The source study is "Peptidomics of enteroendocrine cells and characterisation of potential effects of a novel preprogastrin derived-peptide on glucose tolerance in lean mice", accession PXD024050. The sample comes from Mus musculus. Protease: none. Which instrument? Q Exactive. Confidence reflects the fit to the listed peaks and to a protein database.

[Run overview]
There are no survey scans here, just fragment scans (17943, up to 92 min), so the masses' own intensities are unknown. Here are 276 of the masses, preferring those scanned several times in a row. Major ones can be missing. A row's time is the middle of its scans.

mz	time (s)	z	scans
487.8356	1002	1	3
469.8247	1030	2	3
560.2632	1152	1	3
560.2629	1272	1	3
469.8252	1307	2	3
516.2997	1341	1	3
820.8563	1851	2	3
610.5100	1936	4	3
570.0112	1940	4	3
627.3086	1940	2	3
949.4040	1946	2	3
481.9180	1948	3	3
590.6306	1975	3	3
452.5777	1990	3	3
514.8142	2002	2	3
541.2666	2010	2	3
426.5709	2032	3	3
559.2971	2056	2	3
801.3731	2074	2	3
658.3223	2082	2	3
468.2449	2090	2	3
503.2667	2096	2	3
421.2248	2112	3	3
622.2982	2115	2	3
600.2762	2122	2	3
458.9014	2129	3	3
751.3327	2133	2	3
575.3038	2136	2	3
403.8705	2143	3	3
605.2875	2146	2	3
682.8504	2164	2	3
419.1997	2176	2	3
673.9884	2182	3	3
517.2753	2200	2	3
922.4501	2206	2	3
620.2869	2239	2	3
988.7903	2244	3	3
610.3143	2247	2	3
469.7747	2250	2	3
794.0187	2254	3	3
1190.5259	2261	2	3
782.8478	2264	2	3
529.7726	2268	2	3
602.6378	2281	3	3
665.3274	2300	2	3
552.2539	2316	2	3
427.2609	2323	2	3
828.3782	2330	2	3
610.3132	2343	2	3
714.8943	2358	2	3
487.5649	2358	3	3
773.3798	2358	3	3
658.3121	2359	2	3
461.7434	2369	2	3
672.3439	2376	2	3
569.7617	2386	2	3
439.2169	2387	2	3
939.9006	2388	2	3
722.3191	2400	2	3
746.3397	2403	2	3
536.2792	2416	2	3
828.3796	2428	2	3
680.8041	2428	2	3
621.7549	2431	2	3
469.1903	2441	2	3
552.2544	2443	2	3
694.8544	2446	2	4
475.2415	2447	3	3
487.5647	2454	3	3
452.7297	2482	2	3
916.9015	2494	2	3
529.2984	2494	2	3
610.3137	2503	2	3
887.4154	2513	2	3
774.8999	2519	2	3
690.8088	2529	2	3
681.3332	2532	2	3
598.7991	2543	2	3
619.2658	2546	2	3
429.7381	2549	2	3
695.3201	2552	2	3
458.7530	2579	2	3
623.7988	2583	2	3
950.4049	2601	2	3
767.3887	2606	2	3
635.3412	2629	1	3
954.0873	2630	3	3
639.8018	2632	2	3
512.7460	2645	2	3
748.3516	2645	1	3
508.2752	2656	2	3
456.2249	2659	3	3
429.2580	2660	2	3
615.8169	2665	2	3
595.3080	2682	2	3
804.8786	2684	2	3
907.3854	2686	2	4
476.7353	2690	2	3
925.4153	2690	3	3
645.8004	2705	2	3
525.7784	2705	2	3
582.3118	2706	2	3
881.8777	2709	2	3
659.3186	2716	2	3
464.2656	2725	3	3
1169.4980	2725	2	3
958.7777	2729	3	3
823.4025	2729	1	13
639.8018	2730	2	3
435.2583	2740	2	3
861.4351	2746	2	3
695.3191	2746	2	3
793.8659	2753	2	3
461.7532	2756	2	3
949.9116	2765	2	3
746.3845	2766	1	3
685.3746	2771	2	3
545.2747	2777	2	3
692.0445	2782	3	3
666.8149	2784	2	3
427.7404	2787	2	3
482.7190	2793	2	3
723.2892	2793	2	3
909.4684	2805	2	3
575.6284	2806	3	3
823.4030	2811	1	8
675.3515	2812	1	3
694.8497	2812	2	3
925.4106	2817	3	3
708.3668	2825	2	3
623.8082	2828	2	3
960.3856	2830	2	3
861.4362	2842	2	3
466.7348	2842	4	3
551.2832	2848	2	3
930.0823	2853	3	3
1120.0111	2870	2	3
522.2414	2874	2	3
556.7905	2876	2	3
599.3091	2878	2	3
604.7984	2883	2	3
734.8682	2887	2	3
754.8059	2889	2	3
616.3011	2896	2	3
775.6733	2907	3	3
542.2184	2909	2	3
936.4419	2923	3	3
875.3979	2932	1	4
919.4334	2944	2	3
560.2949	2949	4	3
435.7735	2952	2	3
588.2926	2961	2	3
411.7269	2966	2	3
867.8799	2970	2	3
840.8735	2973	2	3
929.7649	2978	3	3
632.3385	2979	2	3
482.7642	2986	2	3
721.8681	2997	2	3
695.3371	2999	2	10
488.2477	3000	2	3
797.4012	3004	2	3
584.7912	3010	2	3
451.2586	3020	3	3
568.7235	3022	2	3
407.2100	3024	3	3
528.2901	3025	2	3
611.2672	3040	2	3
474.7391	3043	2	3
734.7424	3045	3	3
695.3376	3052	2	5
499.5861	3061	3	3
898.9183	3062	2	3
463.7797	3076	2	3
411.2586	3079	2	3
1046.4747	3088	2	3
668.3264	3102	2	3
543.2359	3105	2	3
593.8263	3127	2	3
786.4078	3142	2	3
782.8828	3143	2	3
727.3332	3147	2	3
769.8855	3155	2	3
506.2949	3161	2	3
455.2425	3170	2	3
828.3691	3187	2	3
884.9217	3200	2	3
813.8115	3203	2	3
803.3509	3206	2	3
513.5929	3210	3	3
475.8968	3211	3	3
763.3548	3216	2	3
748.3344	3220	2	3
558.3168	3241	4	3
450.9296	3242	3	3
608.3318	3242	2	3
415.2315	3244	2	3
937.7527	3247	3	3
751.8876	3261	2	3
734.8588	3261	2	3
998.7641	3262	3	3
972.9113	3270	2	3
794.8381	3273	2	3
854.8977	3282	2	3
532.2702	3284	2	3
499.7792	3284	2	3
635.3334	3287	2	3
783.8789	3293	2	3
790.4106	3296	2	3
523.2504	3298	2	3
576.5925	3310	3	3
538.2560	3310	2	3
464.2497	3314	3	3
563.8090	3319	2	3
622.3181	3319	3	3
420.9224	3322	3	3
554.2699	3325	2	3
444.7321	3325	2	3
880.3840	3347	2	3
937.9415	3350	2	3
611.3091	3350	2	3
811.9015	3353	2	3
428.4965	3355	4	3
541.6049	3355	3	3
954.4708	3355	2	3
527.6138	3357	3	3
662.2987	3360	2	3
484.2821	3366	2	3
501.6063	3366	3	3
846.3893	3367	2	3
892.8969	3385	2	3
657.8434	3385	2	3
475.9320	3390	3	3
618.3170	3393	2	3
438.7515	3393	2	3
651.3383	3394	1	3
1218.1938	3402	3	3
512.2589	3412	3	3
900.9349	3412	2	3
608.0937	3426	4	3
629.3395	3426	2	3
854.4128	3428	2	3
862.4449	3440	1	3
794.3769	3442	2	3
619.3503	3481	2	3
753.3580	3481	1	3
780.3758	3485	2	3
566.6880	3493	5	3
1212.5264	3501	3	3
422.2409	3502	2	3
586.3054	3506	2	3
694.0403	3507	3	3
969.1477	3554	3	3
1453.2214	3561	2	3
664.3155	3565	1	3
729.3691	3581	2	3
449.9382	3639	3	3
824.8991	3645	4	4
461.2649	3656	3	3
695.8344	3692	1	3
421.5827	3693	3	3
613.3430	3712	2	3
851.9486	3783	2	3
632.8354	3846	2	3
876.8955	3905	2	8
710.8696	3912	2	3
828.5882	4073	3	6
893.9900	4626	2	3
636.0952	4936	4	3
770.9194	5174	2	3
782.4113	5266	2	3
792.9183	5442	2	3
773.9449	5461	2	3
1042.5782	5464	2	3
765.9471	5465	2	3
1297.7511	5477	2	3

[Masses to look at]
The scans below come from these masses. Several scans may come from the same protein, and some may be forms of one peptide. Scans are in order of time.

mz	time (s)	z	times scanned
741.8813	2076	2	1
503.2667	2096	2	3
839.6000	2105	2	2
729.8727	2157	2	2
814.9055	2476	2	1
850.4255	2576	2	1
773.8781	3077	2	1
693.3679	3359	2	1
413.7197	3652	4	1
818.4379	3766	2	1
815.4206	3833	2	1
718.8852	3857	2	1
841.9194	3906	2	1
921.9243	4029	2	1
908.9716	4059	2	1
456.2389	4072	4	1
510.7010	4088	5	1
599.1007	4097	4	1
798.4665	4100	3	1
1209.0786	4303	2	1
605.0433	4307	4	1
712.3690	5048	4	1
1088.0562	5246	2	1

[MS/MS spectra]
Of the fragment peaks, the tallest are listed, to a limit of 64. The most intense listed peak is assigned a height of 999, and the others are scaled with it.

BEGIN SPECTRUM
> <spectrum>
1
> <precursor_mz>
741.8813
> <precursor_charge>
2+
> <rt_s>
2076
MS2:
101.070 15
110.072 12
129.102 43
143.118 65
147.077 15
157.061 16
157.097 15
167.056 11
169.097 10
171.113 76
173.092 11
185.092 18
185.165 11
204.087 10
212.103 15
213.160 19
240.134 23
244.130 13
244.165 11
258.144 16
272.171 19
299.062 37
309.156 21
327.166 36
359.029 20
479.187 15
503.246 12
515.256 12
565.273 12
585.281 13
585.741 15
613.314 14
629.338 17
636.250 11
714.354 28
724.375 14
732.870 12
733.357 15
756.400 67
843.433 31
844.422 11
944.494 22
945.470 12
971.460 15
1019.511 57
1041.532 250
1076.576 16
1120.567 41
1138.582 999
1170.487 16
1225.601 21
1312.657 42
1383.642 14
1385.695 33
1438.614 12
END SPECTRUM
Sequence: AVSSPPTSPRPGSAAT
Estimated confidence: 99%
Assigned peaks:
143.118  a2
157.097  SP-CO internal
171.113  b2
173.092  y2-H2O
185.092  SP internal
240.134  b3-H2O
244.130  y3-H2O
258.144  b3
327.166  b4-H2O
503.246  y6
613.314  y13²⁺
732.870  p-H2O²⁺
733.357  p-NH3²⁺
756.400  y8
843.433  y9
944.494  y10
1041.532  y11
1120.567  y12-H2O
1138.582  y12
1225.601  y13
1312.657  y14

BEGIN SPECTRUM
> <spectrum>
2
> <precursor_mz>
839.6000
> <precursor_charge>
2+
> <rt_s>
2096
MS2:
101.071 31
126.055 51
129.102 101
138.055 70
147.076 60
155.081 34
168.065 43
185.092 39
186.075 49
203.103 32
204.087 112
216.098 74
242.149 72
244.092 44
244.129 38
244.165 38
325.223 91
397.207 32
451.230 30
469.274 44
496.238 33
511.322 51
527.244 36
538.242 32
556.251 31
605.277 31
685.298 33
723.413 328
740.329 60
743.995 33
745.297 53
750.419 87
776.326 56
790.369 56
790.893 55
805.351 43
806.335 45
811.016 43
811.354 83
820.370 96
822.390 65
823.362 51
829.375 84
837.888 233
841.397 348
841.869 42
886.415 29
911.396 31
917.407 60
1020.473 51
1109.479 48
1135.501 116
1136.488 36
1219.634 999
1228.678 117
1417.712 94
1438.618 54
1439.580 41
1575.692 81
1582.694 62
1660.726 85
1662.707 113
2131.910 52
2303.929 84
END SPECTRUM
Sequence: none found

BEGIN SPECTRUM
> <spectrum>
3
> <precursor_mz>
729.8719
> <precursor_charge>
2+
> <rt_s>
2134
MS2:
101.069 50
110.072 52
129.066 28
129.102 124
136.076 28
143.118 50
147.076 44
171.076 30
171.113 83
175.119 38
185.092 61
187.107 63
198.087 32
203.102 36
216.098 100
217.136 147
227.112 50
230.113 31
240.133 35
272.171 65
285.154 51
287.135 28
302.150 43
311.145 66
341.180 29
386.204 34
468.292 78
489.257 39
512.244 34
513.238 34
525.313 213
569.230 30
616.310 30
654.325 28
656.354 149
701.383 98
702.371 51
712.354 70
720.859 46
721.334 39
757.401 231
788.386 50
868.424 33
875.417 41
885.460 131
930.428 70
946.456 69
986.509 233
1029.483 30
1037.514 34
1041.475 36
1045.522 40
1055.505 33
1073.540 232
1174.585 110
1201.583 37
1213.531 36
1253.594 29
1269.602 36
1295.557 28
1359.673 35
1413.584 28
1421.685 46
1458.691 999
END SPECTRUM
Sequence: SQLGGLGMVTDAGRP
Estimated confidence: 90%
Assigned peaks:
198.087  b2-H2O
216.098  b2
272.171  y2
386.204  b4
616.310  y6
720.859  p-H2O²⁺
1073.540  y11

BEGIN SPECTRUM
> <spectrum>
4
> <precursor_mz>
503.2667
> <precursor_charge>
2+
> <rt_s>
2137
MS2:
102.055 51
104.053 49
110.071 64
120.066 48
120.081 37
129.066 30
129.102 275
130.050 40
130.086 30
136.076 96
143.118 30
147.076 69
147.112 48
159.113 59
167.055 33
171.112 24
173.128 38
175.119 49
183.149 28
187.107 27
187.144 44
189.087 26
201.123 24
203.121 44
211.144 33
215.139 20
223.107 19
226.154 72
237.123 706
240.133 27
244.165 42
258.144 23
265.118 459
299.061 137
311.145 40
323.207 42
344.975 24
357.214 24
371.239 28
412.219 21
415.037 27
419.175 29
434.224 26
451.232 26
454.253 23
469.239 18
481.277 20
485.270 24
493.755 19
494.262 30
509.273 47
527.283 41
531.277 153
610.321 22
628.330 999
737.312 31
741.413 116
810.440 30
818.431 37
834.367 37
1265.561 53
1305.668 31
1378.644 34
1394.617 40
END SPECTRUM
Sequence: TYIPPKGET
Estimated confidence: 95%
Assigned peaks:
102.055  y1-H2O
120.066  y1
136.076  immonium Y
183.149  IP-CO internal
211.144  IP internal
226.154  PK internal
237.123  a2
265.118  b2
323.207  PPK internal
412.219  PKGE internal
434.224  y4
494.262  p-H2O²⁺
509.273  PPKGE internal
531.277  y5
610.321  y6-H2O
628.330  y6
741.413  y7

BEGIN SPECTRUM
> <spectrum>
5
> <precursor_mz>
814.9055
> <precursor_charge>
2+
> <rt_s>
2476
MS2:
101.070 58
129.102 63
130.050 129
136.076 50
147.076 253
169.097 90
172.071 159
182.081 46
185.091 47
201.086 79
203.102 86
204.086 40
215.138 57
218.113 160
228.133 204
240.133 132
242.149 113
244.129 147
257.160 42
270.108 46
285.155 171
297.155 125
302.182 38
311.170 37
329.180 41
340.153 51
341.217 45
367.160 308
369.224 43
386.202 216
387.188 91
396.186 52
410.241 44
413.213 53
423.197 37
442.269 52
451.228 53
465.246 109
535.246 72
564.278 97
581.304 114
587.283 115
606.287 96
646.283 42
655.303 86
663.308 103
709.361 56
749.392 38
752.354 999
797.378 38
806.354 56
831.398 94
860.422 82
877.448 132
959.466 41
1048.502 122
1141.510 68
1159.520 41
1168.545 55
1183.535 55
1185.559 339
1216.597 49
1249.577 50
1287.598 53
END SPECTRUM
Sequence: GNLQPAPAQPPGDPAAQ
Estimated confidence: 99%
Assigned peaks:
101.070  immonium Q
130.050  y1-NH3
147.076  y1
169.097  PA internal
172.071  b2
201.086  y2-NH3
218.113  y2
228.133  NL internal
240.133  APA internal
242.149  LQ internal
257.160  a3
270.108  PGD internal
285.155  b3
297.155  QPA internal
367.160  PPGD internal
386.202  y4
396.186  b4-NH3
410.241  LQPA internal
413.213  b4
465.246  PAPAQ internal
535.246  PPGDPA internal
564.278  b6-NH3
581.304  b6
655.303  y7
749.392  b8
752.354  y8
860.422  b9-NH3
877.448  b9
1048.502  y11
1216.597  y13

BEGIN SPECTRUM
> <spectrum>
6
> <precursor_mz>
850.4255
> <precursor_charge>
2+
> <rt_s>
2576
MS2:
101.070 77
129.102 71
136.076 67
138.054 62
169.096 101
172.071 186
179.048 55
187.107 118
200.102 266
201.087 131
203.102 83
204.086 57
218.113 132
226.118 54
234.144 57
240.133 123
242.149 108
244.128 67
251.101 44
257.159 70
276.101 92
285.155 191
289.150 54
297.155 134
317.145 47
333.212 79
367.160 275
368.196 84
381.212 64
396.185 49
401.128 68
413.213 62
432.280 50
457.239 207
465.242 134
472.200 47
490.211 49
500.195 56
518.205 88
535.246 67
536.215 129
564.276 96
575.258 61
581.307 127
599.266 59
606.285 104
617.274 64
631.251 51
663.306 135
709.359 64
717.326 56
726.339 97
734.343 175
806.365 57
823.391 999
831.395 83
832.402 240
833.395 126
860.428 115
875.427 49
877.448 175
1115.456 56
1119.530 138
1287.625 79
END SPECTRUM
Relative to scan 5, the neutral mass is about 71.04 Da heavier. The peaks in common include that scan's b2, b3, b4, b6 and b9. Moved by the same mass: that scan's y1 to 218.113 (y2 here), y2 to 289.150 (y3 here), y4 to 457.239 (y5 here), y7 to 726.339 (y8 here), y8 to 823.391 (y9 here).
Sequence: GNLQPAPAQPPGDPAAQA
Estimated confidence: 99%
Assigned peaks:
101.070  immonium Q
169.096  PA internal
172.071  b2
200.102  y2-H2O
201.087  y2-NH3
218.113  y2
226.118  QP internal
240.133  APA internal
242.149  LQ internal
257.159  a3
285.155  b3
289.150  y3
297.155  QPA internal
367.160  PPGD internal
396.185  b4-NH3
413.213  b4
457.239  y5
465.242  PAPAQ internal
535.246  PPGDPA internal
564.276  b6-NH3
581.307  b6
726.339  y8
806.365  y9-NH3
823.391  y9
860.428  b9-NH3
877.448  b9
1119.530  y12
1287.625  y14

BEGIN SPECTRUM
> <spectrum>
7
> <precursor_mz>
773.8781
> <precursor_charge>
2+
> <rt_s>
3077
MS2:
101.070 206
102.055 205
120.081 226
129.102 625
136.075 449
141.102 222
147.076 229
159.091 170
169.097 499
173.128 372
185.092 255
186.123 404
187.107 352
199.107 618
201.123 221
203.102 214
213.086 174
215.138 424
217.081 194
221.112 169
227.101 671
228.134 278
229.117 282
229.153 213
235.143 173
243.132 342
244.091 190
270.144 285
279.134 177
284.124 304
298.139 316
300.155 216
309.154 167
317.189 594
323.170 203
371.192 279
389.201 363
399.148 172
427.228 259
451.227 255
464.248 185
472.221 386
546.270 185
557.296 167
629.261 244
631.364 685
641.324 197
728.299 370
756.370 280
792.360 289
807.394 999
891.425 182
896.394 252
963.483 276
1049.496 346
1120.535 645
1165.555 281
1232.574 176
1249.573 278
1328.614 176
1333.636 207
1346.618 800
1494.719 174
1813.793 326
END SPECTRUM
Sequence: SLPEASAVRPNQDY
Estimated confidence: 90%
Assigned peaks:
101.070  immonium Q
102.055  immonium E
136.075  immonium Y
173.128  a2
201.123  b2
792.360  y6
891.425  y7
1049.496  y9
1120.535  y10
1249.573  y11
1328.614  y12-H2O
1346.618  y12

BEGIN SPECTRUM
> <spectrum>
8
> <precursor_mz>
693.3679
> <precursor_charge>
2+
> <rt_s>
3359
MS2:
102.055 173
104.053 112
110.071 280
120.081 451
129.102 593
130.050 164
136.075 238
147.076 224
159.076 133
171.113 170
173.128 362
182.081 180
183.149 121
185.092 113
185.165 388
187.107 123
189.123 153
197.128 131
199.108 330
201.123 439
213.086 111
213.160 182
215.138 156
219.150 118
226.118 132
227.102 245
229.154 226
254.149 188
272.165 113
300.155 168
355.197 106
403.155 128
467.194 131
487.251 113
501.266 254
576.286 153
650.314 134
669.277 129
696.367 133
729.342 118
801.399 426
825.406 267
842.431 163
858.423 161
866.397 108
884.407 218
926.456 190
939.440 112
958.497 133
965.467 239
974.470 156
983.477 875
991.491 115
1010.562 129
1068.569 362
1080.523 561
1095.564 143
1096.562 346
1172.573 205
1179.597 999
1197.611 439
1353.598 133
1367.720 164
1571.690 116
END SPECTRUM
Sequence: VPRDVEETGITVA
Estimated confidence: 99%
Assigned peaks:
102.055  immonium E
171.113  y2-H2O
189.123  y2
197.128  b2
696.367  b6
801.399  y8-H2O
825.406  b7
926.456  b8
965.467  b9-H2O
983.477  b9
1068.569  a10
1096.562  b10
1172.573  y11-NH3
1179.597  b11-H2O
1197.611  b11

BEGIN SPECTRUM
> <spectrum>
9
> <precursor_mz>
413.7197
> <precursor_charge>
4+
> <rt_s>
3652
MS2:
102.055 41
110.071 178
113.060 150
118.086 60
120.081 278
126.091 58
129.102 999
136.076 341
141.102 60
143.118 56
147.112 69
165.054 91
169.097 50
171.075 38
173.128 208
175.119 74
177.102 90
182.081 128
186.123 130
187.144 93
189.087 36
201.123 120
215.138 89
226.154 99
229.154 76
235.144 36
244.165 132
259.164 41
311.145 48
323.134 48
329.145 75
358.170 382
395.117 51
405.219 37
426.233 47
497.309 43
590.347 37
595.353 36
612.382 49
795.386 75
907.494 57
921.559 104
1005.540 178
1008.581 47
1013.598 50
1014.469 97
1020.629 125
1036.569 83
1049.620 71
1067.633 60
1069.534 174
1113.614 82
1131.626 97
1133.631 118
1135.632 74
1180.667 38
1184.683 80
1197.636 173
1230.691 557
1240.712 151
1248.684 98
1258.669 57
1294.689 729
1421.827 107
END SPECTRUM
Sequence: GKGDPKKPRGKM[Oxidation]SSY
Estimated confidence: 90%
Assigned peaks:
136.076  immonium Y
169.097  b2-NH3
171.075  b4-NH3²⁺
182.081  y1
186.123  b2
358.170  b4
1005.540  y9-CH4SO
1069.534  y9
1133.631  y10-CH4SO
1197.636  y10
1230.691  y11-CH4SO
1294.689  y11

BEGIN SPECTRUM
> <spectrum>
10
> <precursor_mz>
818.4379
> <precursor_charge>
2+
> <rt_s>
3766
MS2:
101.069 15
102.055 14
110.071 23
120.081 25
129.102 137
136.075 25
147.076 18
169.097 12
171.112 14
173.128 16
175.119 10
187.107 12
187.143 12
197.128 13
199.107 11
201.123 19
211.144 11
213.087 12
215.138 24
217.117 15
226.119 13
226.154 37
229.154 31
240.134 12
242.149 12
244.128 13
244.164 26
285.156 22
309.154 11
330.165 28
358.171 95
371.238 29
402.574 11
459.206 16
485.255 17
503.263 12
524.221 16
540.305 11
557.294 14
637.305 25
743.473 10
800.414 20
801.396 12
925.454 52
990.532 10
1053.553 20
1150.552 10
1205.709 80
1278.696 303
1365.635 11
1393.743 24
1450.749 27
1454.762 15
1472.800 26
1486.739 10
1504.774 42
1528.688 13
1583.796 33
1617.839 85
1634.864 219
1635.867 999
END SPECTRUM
Relative to scan 9, this peptide measures about 15.99 Da lighter. Shared peaks include scan 9's b4. Shifted by that mass: scan 9's y9 to 1053.553, y11 to 1278.696.
Sequence: GKGDPKKPRGKMSSY
Estimated confidence: 90%
Assigned peaks:
136.075  immonium Y
169.097  b2-NH3
226.119  b3-NH3
358.171  b4
925.454  y8
1053.553  y9
1278.696  y11
1393.743  y12
1450.749  y13
1454.762  b14
1635.867  p

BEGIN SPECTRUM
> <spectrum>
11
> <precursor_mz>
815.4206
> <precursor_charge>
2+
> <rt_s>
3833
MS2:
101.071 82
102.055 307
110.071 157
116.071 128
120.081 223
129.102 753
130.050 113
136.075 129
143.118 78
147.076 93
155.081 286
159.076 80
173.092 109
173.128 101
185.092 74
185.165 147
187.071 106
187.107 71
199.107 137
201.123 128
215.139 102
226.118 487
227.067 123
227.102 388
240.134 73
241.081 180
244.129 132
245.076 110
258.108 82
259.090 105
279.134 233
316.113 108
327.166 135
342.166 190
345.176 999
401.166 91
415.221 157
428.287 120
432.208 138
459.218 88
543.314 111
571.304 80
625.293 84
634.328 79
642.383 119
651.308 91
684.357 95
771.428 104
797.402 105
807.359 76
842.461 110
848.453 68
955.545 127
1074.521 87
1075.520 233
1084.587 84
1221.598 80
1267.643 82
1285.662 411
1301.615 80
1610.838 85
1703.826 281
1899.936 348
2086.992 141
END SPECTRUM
Sequence: SLKVDVEALENSPGAT
Estimated confidence: 99%
Assigned peaks:
102.055  y1-H2O
173.092  y2-H2O
173.128  a2
201.123  b2
226.118  PGA internal
327.166  y4-H2O
345.176  y4
428.287  b4
432.208  y5
543.314  b5
634.328  b12-H2O²⁺
642.383  b6
771.428  b7
842.461  b8
955.545  b9
1084.587  b10
1267.643  b12-H2O
1285.662  b12
1301.615  y13

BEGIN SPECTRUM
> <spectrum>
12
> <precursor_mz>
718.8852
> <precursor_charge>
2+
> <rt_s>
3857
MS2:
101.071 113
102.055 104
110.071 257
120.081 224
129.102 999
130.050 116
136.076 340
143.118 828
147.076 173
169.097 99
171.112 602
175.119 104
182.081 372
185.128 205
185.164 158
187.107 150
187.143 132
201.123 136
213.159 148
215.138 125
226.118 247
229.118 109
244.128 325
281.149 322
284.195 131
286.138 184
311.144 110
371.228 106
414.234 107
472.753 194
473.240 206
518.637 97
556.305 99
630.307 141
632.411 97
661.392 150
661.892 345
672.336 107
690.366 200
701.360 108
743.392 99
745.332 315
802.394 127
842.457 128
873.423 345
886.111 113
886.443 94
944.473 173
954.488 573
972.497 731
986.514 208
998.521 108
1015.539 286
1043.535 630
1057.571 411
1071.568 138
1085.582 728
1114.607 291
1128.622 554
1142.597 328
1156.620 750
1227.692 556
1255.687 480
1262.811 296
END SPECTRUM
Sequence: GLDKSEDKVIAVY
Estimated confidence: 99%
Assigned peaks:
102.055  immonium E
136.076  immonium Y
143.118  a2
171.112  b2
182.081  y1
185.128  IA internal
185.164  VI-CO internal
201.123  LD-CO internal
213.159  VI internal
229.118  LD internal
244.128  DK internal
281.149  y2
284.195  VIA internal
286.138  b3
414.234  b4
630.307  b6
745.332  b7
873.423  b8
954.488  b9-H2O
972.497  b9
1085.582  b10
1128.622  a11
1156.620  b11
1227.692  a12
1255.687  b12

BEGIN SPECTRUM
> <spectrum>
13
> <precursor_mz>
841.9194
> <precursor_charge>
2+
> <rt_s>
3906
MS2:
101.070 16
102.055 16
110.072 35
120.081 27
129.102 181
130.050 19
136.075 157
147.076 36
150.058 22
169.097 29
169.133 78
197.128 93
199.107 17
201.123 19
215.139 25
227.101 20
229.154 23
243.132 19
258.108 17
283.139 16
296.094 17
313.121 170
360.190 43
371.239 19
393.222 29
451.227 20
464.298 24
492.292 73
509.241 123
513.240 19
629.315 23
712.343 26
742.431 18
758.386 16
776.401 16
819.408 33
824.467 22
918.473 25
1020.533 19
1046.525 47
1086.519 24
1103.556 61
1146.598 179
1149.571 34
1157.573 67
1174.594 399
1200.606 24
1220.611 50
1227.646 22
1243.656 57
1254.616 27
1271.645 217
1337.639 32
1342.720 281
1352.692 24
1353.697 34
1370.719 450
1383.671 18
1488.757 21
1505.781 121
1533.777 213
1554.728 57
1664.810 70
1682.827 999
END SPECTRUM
Sequence: KGNYAERVGAGAPVYM
Estimated confidence: 99%
Assigned peaks:
102.055  immonium E
136.075  immonium Y
150.058  y1
169.097  b2-NH3
169.133  PV-CO internal
197.128  PV internal
283.139  b3-NH3
313.121  y2
360.190  PVY internal
451.227  b8-NH3²⁺
509.241  y4
758.386  b15-H2O²⁺
819.408  b7
918.473  b8
1020.533  y10
1103.556  b11
1146.598  a12
1149.571  y11
1157.573  b12-NH3
1174.594  b12
1220.611  y12
1243.656  a13
1254.616  b13-NH3
1271.645  b13
1342.720  a14
1352.692  b14-H2O
1353.697  b14-NH3
1370.719  b14
1383.671  y13
1505.781  a15
1533.777  b15
1554.728  y15
1682.827  p

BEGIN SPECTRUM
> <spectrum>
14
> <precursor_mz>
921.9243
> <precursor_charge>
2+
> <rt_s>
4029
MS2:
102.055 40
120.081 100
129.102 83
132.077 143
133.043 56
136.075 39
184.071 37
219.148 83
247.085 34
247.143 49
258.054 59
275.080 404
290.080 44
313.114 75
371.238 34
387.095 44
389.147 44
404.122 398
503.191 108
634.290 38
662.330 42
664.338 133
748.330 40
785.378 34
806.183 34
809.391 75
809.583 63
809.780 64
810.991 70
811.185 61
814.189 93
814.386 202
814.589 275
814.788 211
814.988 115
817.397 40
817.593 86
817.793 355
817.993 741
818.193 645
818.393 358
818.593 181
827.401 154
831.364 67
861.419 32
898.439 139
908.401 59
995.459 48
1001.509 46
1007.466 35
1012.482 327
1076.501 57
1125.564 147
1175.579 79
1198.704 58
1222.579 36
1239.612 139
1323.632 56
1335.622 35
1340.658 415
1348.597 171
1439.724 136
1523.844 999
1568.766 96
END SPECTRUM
Sequence: NC[Carbamidomethyl]EVTNLNAYRENVF
Estimated confidence: 99%
Assigned peaks:
102.055  immonium E
120.081  immonium F
133.043  immonium C(cam)
136.075  immonium Y
247.085  a2
247.143  y2-H2O
258.054  b2-NH3
275.080  b2
387.095  b3-NH3
389.147  C[Carbamidomethyl]EV internal
404.122  b3
503.191  b4
664.338  y5
809.391  y6-H2O
827.401  y6
831.364  b7
898.439  y7
995.459  y8-NH3
1012.482  y8
1125.564  y9
1222.579  y10-NH3
1239.612  y10
1323.632  y11-NH3
1340.658  y11
1439.724  y12
1568.766  y13

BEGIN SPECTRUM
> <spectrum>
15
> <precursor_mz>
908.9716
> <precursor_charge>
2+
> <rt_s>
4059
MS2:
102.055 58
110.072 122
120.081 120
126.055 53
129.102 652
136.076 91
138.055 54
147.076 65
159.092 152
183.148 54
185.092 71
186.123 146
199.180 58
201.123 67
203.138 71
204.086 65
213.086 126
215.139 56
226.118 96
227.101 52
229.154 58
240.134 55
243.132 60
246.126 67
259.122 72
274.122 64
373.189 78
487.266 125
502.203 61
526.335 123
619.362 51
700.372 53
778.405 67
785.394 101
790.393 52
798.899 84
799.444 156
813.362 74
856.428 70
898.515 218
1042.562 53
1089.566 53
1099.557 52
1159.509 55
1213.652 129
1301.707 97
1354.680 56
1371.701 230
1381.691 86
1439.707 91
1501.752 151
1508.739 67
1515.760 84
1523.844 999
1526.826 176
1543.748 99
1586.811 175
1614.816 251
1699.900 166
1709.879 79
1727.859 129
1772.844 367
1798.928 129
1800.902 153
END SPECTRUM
Sequence: [Acetyl]-AGKKVC[Carbamidomethyl]IVGSGNWGSAIA
Estimated confidence: 98%
Assigned peaks:
159.092  immonium W
203.138  y2
373.189  VC[Carbamidomethyl]I internal
526.335  b5
700.372  b13²⁺
798.899  b16-H2O²⁺
799.444  b7
898.515  b8
1042.562  b10
1213.652  b12
1381.691  b13-H2O
1439.707  b14-NH3
1501.752  y15-NH3
1515.760  a15
1543.748  b15
1586.811  a16
1614.816  b16
1699.900  a17
1709.879  b17-H2O
1727.859  b17

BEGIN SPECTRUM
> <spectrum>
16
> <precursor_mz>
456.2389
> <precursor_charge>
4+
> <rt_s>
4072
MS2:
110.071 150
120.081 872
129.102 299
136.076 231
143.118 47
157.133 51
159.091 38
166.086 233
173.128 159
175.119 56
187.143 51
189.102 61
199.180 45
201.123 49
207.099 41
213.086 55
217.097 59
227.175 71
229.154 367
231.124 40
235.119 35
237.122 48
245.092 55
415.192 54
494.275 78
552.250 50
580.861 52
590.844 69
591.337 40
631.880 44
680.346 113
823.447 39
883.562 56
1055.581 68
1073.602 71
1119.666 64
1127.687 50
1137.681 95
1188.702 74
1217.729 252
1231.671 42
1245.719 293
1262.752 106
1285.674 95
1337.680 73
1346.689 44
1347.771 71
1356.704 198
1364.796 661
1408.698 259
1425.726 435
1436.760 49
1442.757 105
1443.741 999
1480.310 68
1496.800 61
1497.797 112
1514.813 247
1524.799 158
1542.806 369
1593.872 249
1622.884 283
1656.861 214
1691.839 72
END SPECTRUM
Sequence: REEHKKKHPDASVNF
Estimated confidence: 99%
Assigned peaks:
110.071  immonium H
120.081  immonium F
166.086  y1
213.086  PD internal
235.119  HP internal
415.192  b3
552.250  b4
680.346  b5
1055.581  b8-H2O
1073.602  b8
1285.674  b10
1356.704  b11
1425.726  b12-H2O
1443.741  b12
1514.813  a13
1524.799  b13-H2O
1542.806  b13
1656.861  b14

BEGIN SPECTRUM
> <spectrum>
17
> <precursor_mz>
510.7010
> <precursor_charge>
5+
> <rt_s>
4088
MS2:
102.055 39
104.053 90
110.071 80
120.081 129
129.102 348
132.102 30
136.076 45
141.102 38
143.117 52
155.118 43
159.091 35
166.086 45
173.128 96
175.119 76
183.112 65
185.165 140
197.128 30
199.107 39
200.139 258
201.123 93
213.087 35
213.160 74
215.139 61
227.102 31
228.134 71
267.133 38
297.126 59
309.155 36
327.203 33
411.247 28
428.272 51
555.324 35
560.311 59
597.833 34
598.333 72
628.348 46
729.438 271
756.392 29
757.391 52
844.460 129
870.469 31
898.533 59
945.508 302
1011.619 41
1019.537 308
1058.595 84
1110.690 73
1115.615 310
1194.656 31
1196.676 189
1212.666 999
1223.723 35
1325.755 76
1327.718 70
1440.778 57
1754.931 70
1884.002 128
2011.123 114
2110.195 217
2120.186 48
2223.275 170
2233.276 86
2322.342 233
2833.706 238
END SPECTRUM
Sequence: NLVIVKKGEKDIPGLTDTTVPRR
Estimated confidence: 99%
Assigned peaks:
102.055  immonium E
173.128  TV-CO internal
175.119  y1
183.112  TV-H2O internal
185.165  LV-CO internal
197.128  VP internal
200.139  a2
201.123  TV internal
213.160  LV internal
215.139  LT internal
228.134  b2
327.203  b3
411.247  y3-NH3
428.272  y3
597.833  y11-H2O²⁺
628.348  y17³⁺
729.438  y6
844.460  y7
945.508  y8
1058.595  y9
1115.615  y10
1194.656  y11-H2O
1212.666  y11
1325.755  y12
1440.778  y13
1754.931  y16
2011.123  y18
2110.195  y19
2223.275  y20
2322.342  y21

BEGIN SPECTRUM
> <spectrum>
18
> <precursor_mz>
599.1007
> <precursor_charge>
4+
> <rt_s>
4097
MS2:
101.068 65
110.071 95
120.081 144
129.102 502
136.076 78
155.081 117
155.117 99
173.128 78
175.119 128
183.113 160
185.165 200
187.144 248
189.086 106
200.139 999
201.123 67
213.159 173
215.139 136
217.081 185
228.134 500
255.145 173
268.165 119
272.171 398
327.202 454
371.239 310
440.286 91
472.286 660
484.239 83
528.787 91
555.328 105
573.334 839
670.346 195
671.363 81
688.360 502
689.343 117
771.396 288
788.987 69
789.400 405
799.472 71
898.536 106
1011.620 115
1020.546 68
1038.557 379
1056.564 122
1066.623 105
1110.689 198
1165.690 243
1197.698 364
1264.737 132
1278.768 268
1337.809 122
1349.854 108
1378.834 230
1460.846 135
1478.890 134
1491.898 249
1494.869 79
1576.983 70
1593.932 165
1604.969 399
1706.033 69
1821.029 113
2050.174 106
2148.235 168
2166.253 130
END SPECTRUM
Compared with scan 17, the neutral mass is about 156.09 Da lighter. Shared peaks include scan 17's b2, b3 and y1. Shifted by that mass: that scan's y3 to 272.171 (y2 here), y6 to 573.334 (y5 here), y7 to 688.360 (y6 here), y11 to 1056.564 (y10 here), y21 to 2166.253 (y20 here).
Sequence: NLVIVKKGEKDIPGLTDTTVPR
Estimated confidence: 99%
Assigned peaks:
155.081  PG internal
173.128  TV-CO internal
175.119  y1
183.113  TV-H2O internal
185.165  LV-CO internal
187.144  LT-CO internal
189.086  TD-CO internal
200.139  a2
201.123  TV internal
213.159  LV internal
215.139  LT internal
217.081  TD internal
228.134  b2
255.145  y2-NH3
268.165  IPG internal
272.171  y2
327.202  b3
371.239  y3
440.286  b4
472.286  y4
484.239  PGLTD internal
528.787  y10²⁺
555.328  y5-H2O
573.334  y5
670.346  y6-H2O
688.360  y6
771.396  y7-H2O
1038.557  y10-H2O
1056.564  y10
1337.809  b12
1491.898  b14
1576.983  a15
1604.969  b15
1821.029  b17
2148.235  y20-H2O
2166.253  y20

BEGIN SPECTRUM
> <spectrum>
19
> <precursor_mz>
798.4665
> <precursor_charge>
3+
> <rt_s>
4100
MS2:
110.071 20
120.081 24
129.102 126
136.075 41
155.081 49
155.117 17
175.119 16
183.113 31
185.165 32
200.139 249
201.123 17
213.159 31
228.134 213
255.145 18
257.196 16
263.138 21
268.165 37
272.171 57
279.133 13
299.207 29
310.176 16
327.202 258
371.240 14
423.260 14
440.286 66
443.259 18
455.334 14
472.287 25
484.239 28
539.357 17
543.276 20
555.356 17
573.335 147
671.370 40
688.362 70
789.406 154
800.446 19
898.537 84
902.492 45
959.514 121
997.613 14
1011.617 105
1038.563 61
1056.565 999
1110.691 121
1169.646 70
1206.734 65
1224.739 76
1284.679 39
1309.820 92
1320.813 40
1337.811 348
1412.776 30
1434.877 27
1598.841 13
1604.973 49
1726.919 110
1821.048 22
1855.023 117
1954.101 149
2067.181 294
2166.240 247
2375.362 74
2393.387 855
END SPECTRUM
The same neutral mass as scan 18, at another charge and at about the same time. Shared peaks include scan 18's y1, y2, y3, y4, y5, y6, y10 and y20.
Sequence: NLVIVKKGEKDIPGLTDTTVPR
Estimated confidence: 99%
Assigned peaks:
155.081  PG internal
175.119  y1
183.113  TV-H2O internal
185.165  LV-CO internal
200.139  a2
201.123  TV internal
213.159  LV internal
228.134  b2
255.145  y2-NH3
257.196  KK internal
268.165  IPG internal
272.171  y2
299.207  a3
310.176  b3-NH3
327.202  b3
371.240  y3
423.260  b4-NH3
440.286  b4
443.259  KKGE internal
472.287  y4
484.239  PGLTD internal
539.357  b5
555.356  b10²⁺
573.335  y5
688.362  y6
789.406  y7
902.492  y8
959.514  y9
1038.563  y10-H2O
1056.565  y10
1169.646  y11
1224.739  b11
1284.679  y12
1309.820  a12
1337.811  b12
1412.776  y13
1434.877  b13
1598.841  y15
1604.973  b15
1726.919  y16
1821.048  b17
1855.023  y17
1954.101  y18
2067.181  y19
2166.240  y20
2393.387  p

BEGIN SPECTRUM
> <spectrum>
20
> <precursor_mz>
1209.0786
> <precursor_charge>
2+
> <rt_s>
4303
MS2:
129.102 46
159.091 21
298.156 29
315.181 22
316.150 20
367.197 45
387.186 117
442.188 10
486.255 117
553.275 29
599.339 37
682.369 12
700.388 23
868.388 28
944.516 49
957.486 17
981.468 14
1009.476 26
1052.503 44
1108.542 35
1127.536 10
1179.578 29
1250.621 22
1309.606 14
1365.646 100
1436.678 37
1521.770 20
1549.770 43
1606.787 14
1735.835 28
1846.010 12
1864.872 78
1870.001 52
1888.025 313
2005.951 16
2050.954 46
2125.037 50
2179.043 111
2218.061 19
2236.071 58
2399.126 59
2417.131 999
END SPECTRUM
Sequence: YEKRMATEVAADALGEEWKGY
Estimated confidence: 99%
Assigned peaks:
159.091  immonium W
367.197  y3
553.275  y4
868.388  y7
981.468  y8
1009.476  b8
1052.503  y9
1108.542  b9
1127.536  y20²⁺
1179.578  b10
1250.621  b11
1309.606  y12
1365.646  b12
1436.678  b13
1521.770  a14
1549.770  b14
1606.787  b15
1735.835  b16
1864.872  b17
2050.954  b18
2125.037  y19
2179.043  b19
2218.061  b20-H2O
2236.071  b20
2417.131  p

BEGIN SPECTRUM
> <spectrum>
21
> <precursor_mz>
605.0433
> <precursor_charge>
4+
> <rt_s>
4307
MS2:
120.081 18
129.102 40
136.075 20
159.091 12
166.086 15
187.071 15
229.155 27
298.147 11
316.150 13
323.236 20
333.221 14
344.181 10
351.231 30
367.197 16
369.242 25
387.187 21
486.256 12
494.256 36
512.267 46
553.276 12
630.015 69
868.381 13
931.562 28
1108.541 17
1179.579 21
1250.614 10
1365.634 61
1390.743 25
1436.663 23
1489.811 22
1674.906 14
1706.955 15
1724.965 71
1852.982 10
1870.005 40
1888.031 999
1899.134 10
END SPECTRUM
The same neutral mass as scan 20, at another charge and at about the same time. The peaks in common include scan 20's b9, b10, b11, b12, y3, y4 and y7.
Sequence: YEKRMATEVAADALGEEWKGY
Estimated confidence: 90%
Assigned peaks:
136.075  immonium Y
159.091  immonium W
367.197  y3
553.276  y4
868.381  y7
1108.541  b9
1179.579  b10
1250.614  b11
1365.634  b12

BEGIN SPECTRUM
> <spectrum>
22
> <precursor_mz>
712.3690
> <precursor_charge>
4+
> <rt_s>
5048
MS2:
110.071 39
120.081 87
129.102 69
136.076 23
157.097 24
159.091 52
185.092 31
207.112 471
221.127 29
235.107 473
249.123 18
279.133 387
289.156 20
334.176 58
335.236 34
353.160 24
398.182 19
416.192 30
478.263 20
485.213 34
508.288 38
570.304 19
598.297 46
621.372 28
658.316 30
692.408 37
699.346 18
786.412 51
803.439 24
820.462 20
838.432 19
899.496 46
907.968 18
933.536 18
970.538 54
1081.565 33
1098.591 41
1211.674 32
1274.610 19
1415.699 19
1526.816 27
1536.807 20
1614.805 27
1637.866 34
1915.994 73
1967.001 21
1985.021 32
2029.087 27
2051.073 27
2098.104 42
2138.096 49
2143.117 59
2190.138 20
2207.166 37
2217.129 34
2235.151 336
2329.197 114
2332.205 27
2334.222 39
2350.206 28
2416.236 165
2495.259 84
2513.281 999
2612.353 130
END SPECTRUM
Sequence: SFVPSWNLTC[Carbamidomethyl]KDSLLQALKEIHPY
Estimated confidence: 99%
Assigned peaks:
110.071  immonium H
120.081  immonium F
136.076  immonium Y
157.097  PS-CO internal
159.091  immonium W
185.092  PS internal
207.112  a2
235.107  b2
279.133  y2
334.176  b3
398.182  y3-H2O
416.192  y3
485.213  PSWN internal
508.288  KEIH internal
598.297  PSWNL internal
658.316  y5
699.346  PSWNLT internal
786.412  y6
838.432  y21³⁺
899.496  y7
907.968  y15²⁺
970.538  y8
1081.565  y9-NH3
1098.591  y9
1211.674  y10
1526.816  y13
1915.994  y16
2029.087  y17
2143.117  y18
2329.197  y19
2416.236  y20
2495.259  y21-H2O
2513.281  y21
2612.353  y22

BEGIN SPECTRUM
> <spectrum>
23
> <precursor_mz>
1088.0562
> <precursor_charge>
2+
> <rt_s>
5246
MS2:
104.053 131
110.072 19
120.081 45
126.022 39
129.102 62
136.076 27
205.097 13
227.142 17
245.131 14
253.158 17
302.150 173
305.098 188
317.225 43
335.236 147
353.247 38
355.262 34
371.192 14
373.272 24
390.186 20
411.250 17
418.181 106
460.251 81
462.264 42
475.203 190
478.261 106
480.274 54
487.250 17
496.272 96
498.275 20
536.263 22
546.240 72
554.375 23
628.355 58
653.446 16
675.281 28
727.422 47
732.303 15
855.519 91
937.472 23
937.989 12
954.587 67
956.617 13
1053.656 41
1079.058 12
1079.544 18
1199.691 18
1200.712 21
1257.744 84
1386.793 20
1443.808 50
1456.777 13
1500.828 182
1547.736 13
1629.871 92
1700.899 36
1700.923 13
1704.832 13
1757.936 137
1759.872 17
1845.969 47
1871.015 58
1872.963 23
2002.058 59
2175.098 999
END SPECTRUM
Sequence: [Acetyl]-MMLGAEGGEGFVVKVRGLPW
Estimated confidence: 99%
Assigned peaks:
104.053  immonium M
120.081  immonium F
205.097  y1
245.131  ML internal
302.150  y2
305.098  b2
371.192  LGAE internal
390.186  a3
418.181  b3
475.203  b4
546.240  b5
628.355  y5
675.281  b6
727.422  y6
732.303  b7
855.519  y7
954.587  y8
1053.656  y9
1079.058  p-H2O²⁺
1079.544  p-NH3²⁺
1200.712  y10
1257.744  y11
1386.793  y12
1443.808  y13
1500.828  y14
1629.871  y15
1700.923  y16
1757.936  y17
1871.015  y18
2002.058  y19
2175.098  p

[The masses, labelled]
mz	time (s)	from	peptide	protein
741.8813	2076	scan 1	AVSSPPTSPRPGSAAT	Srp72
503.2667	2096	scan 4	TYIPPKGET	Hmgb1
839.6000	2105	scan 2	not assigned	-
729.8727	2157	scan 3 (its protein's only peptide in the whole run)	SQLGGLGMVTDAGRP	Gtf2ird2 (rests on one peptide)
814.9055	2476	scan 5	GNLQPAPAQPPGDPAAQ	Ubfd1
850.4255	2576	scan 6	GNLQPAPAQPPGDPAAQA	Ubfd1
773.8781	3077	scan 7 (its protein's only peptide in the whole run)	SLPEASAVRPNQDY	Fhip2a (rests on one peptide)
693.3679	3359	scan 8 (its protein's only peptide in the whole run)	VPRDVEETGITVA	Zc3h15 (rests on one peptide)
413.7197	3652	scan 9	GKGDPKKPRGKM[Oxidation]SSY	Hmgb1
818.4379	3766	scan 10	GKGDPKKPRGKMSSY	Hmgb1
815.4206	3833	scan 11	SLKVDVEALENSPGAT	Srp72
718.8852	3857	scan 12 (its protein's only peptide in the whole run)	GLDKSEDKVIAVY	Hspa9 (rests on one peptide)
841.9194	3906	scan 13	KGNYAERVGAGAPVYM	Hist2h2aa1 (or a close relative)
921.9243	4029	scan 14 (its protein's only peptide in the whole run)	NC[Carbamidomethyl]EVTNLNAYRENVF	Anp32a (rests on one peptide)
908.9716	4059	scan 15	[Acetyl]-AGKKVC[Carbamidomethyl]IVGSGNWGSAIA	Gpd1
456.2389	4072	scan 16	REEHKKKHPDASVNF	Hmgb1
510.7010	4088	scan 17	NLVIVKKGEKDIPGLTDTTVPRR	Rps6
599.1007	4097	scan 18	NLVIVKKGEKDIPGLTDTTVPR	Rps6
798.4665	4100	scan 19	NLVIVKKGEKDIPGLTDTTVPR	Rps6
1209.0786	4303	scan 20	YEKRMATEVAADALGEEWKGY	Rps6
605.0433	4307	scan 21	YEKRMATEVAADALGEEWKGY	Rps6
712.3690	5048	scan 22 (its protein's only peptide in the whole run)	SFVPSWNLTC[Carbamidomethyl]KDSLLQALKEIHPY	Pycard (rests on one peptide)
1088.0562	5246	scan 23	[Acetyl]-MMLGAEGGEGFVVKVRGLPW	Hnrnph1

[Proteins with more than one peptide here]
- Scans 1 and 11: 2 peptides of Signal recognition particle subunit SRP72 (Srp72, F8VQC1). These scans cover residues 513-528 and 618-633 of its 671 residues.
- Scans 4, 9, 10 and 16: 3 peptides of High mobility group protein B1 (Hmgb1, P63158). These scans cover residues 2-16, 24-38 and 77-85 of its 215 residues.
- Scans 5 and 6: 2 peptides of Ubiquitin domain-containing protein UBFD1 (Ubfd1, Q78JW9). These scans cover residues 111-128 of its 368 residues.
- Scans 17, 18, 19, 20 and 21: 3 peptides of Small ribosomal subunit protein eS6 (Rps6, P62754). These scans cover residues 28-48 and 110-132 of its 249 residues.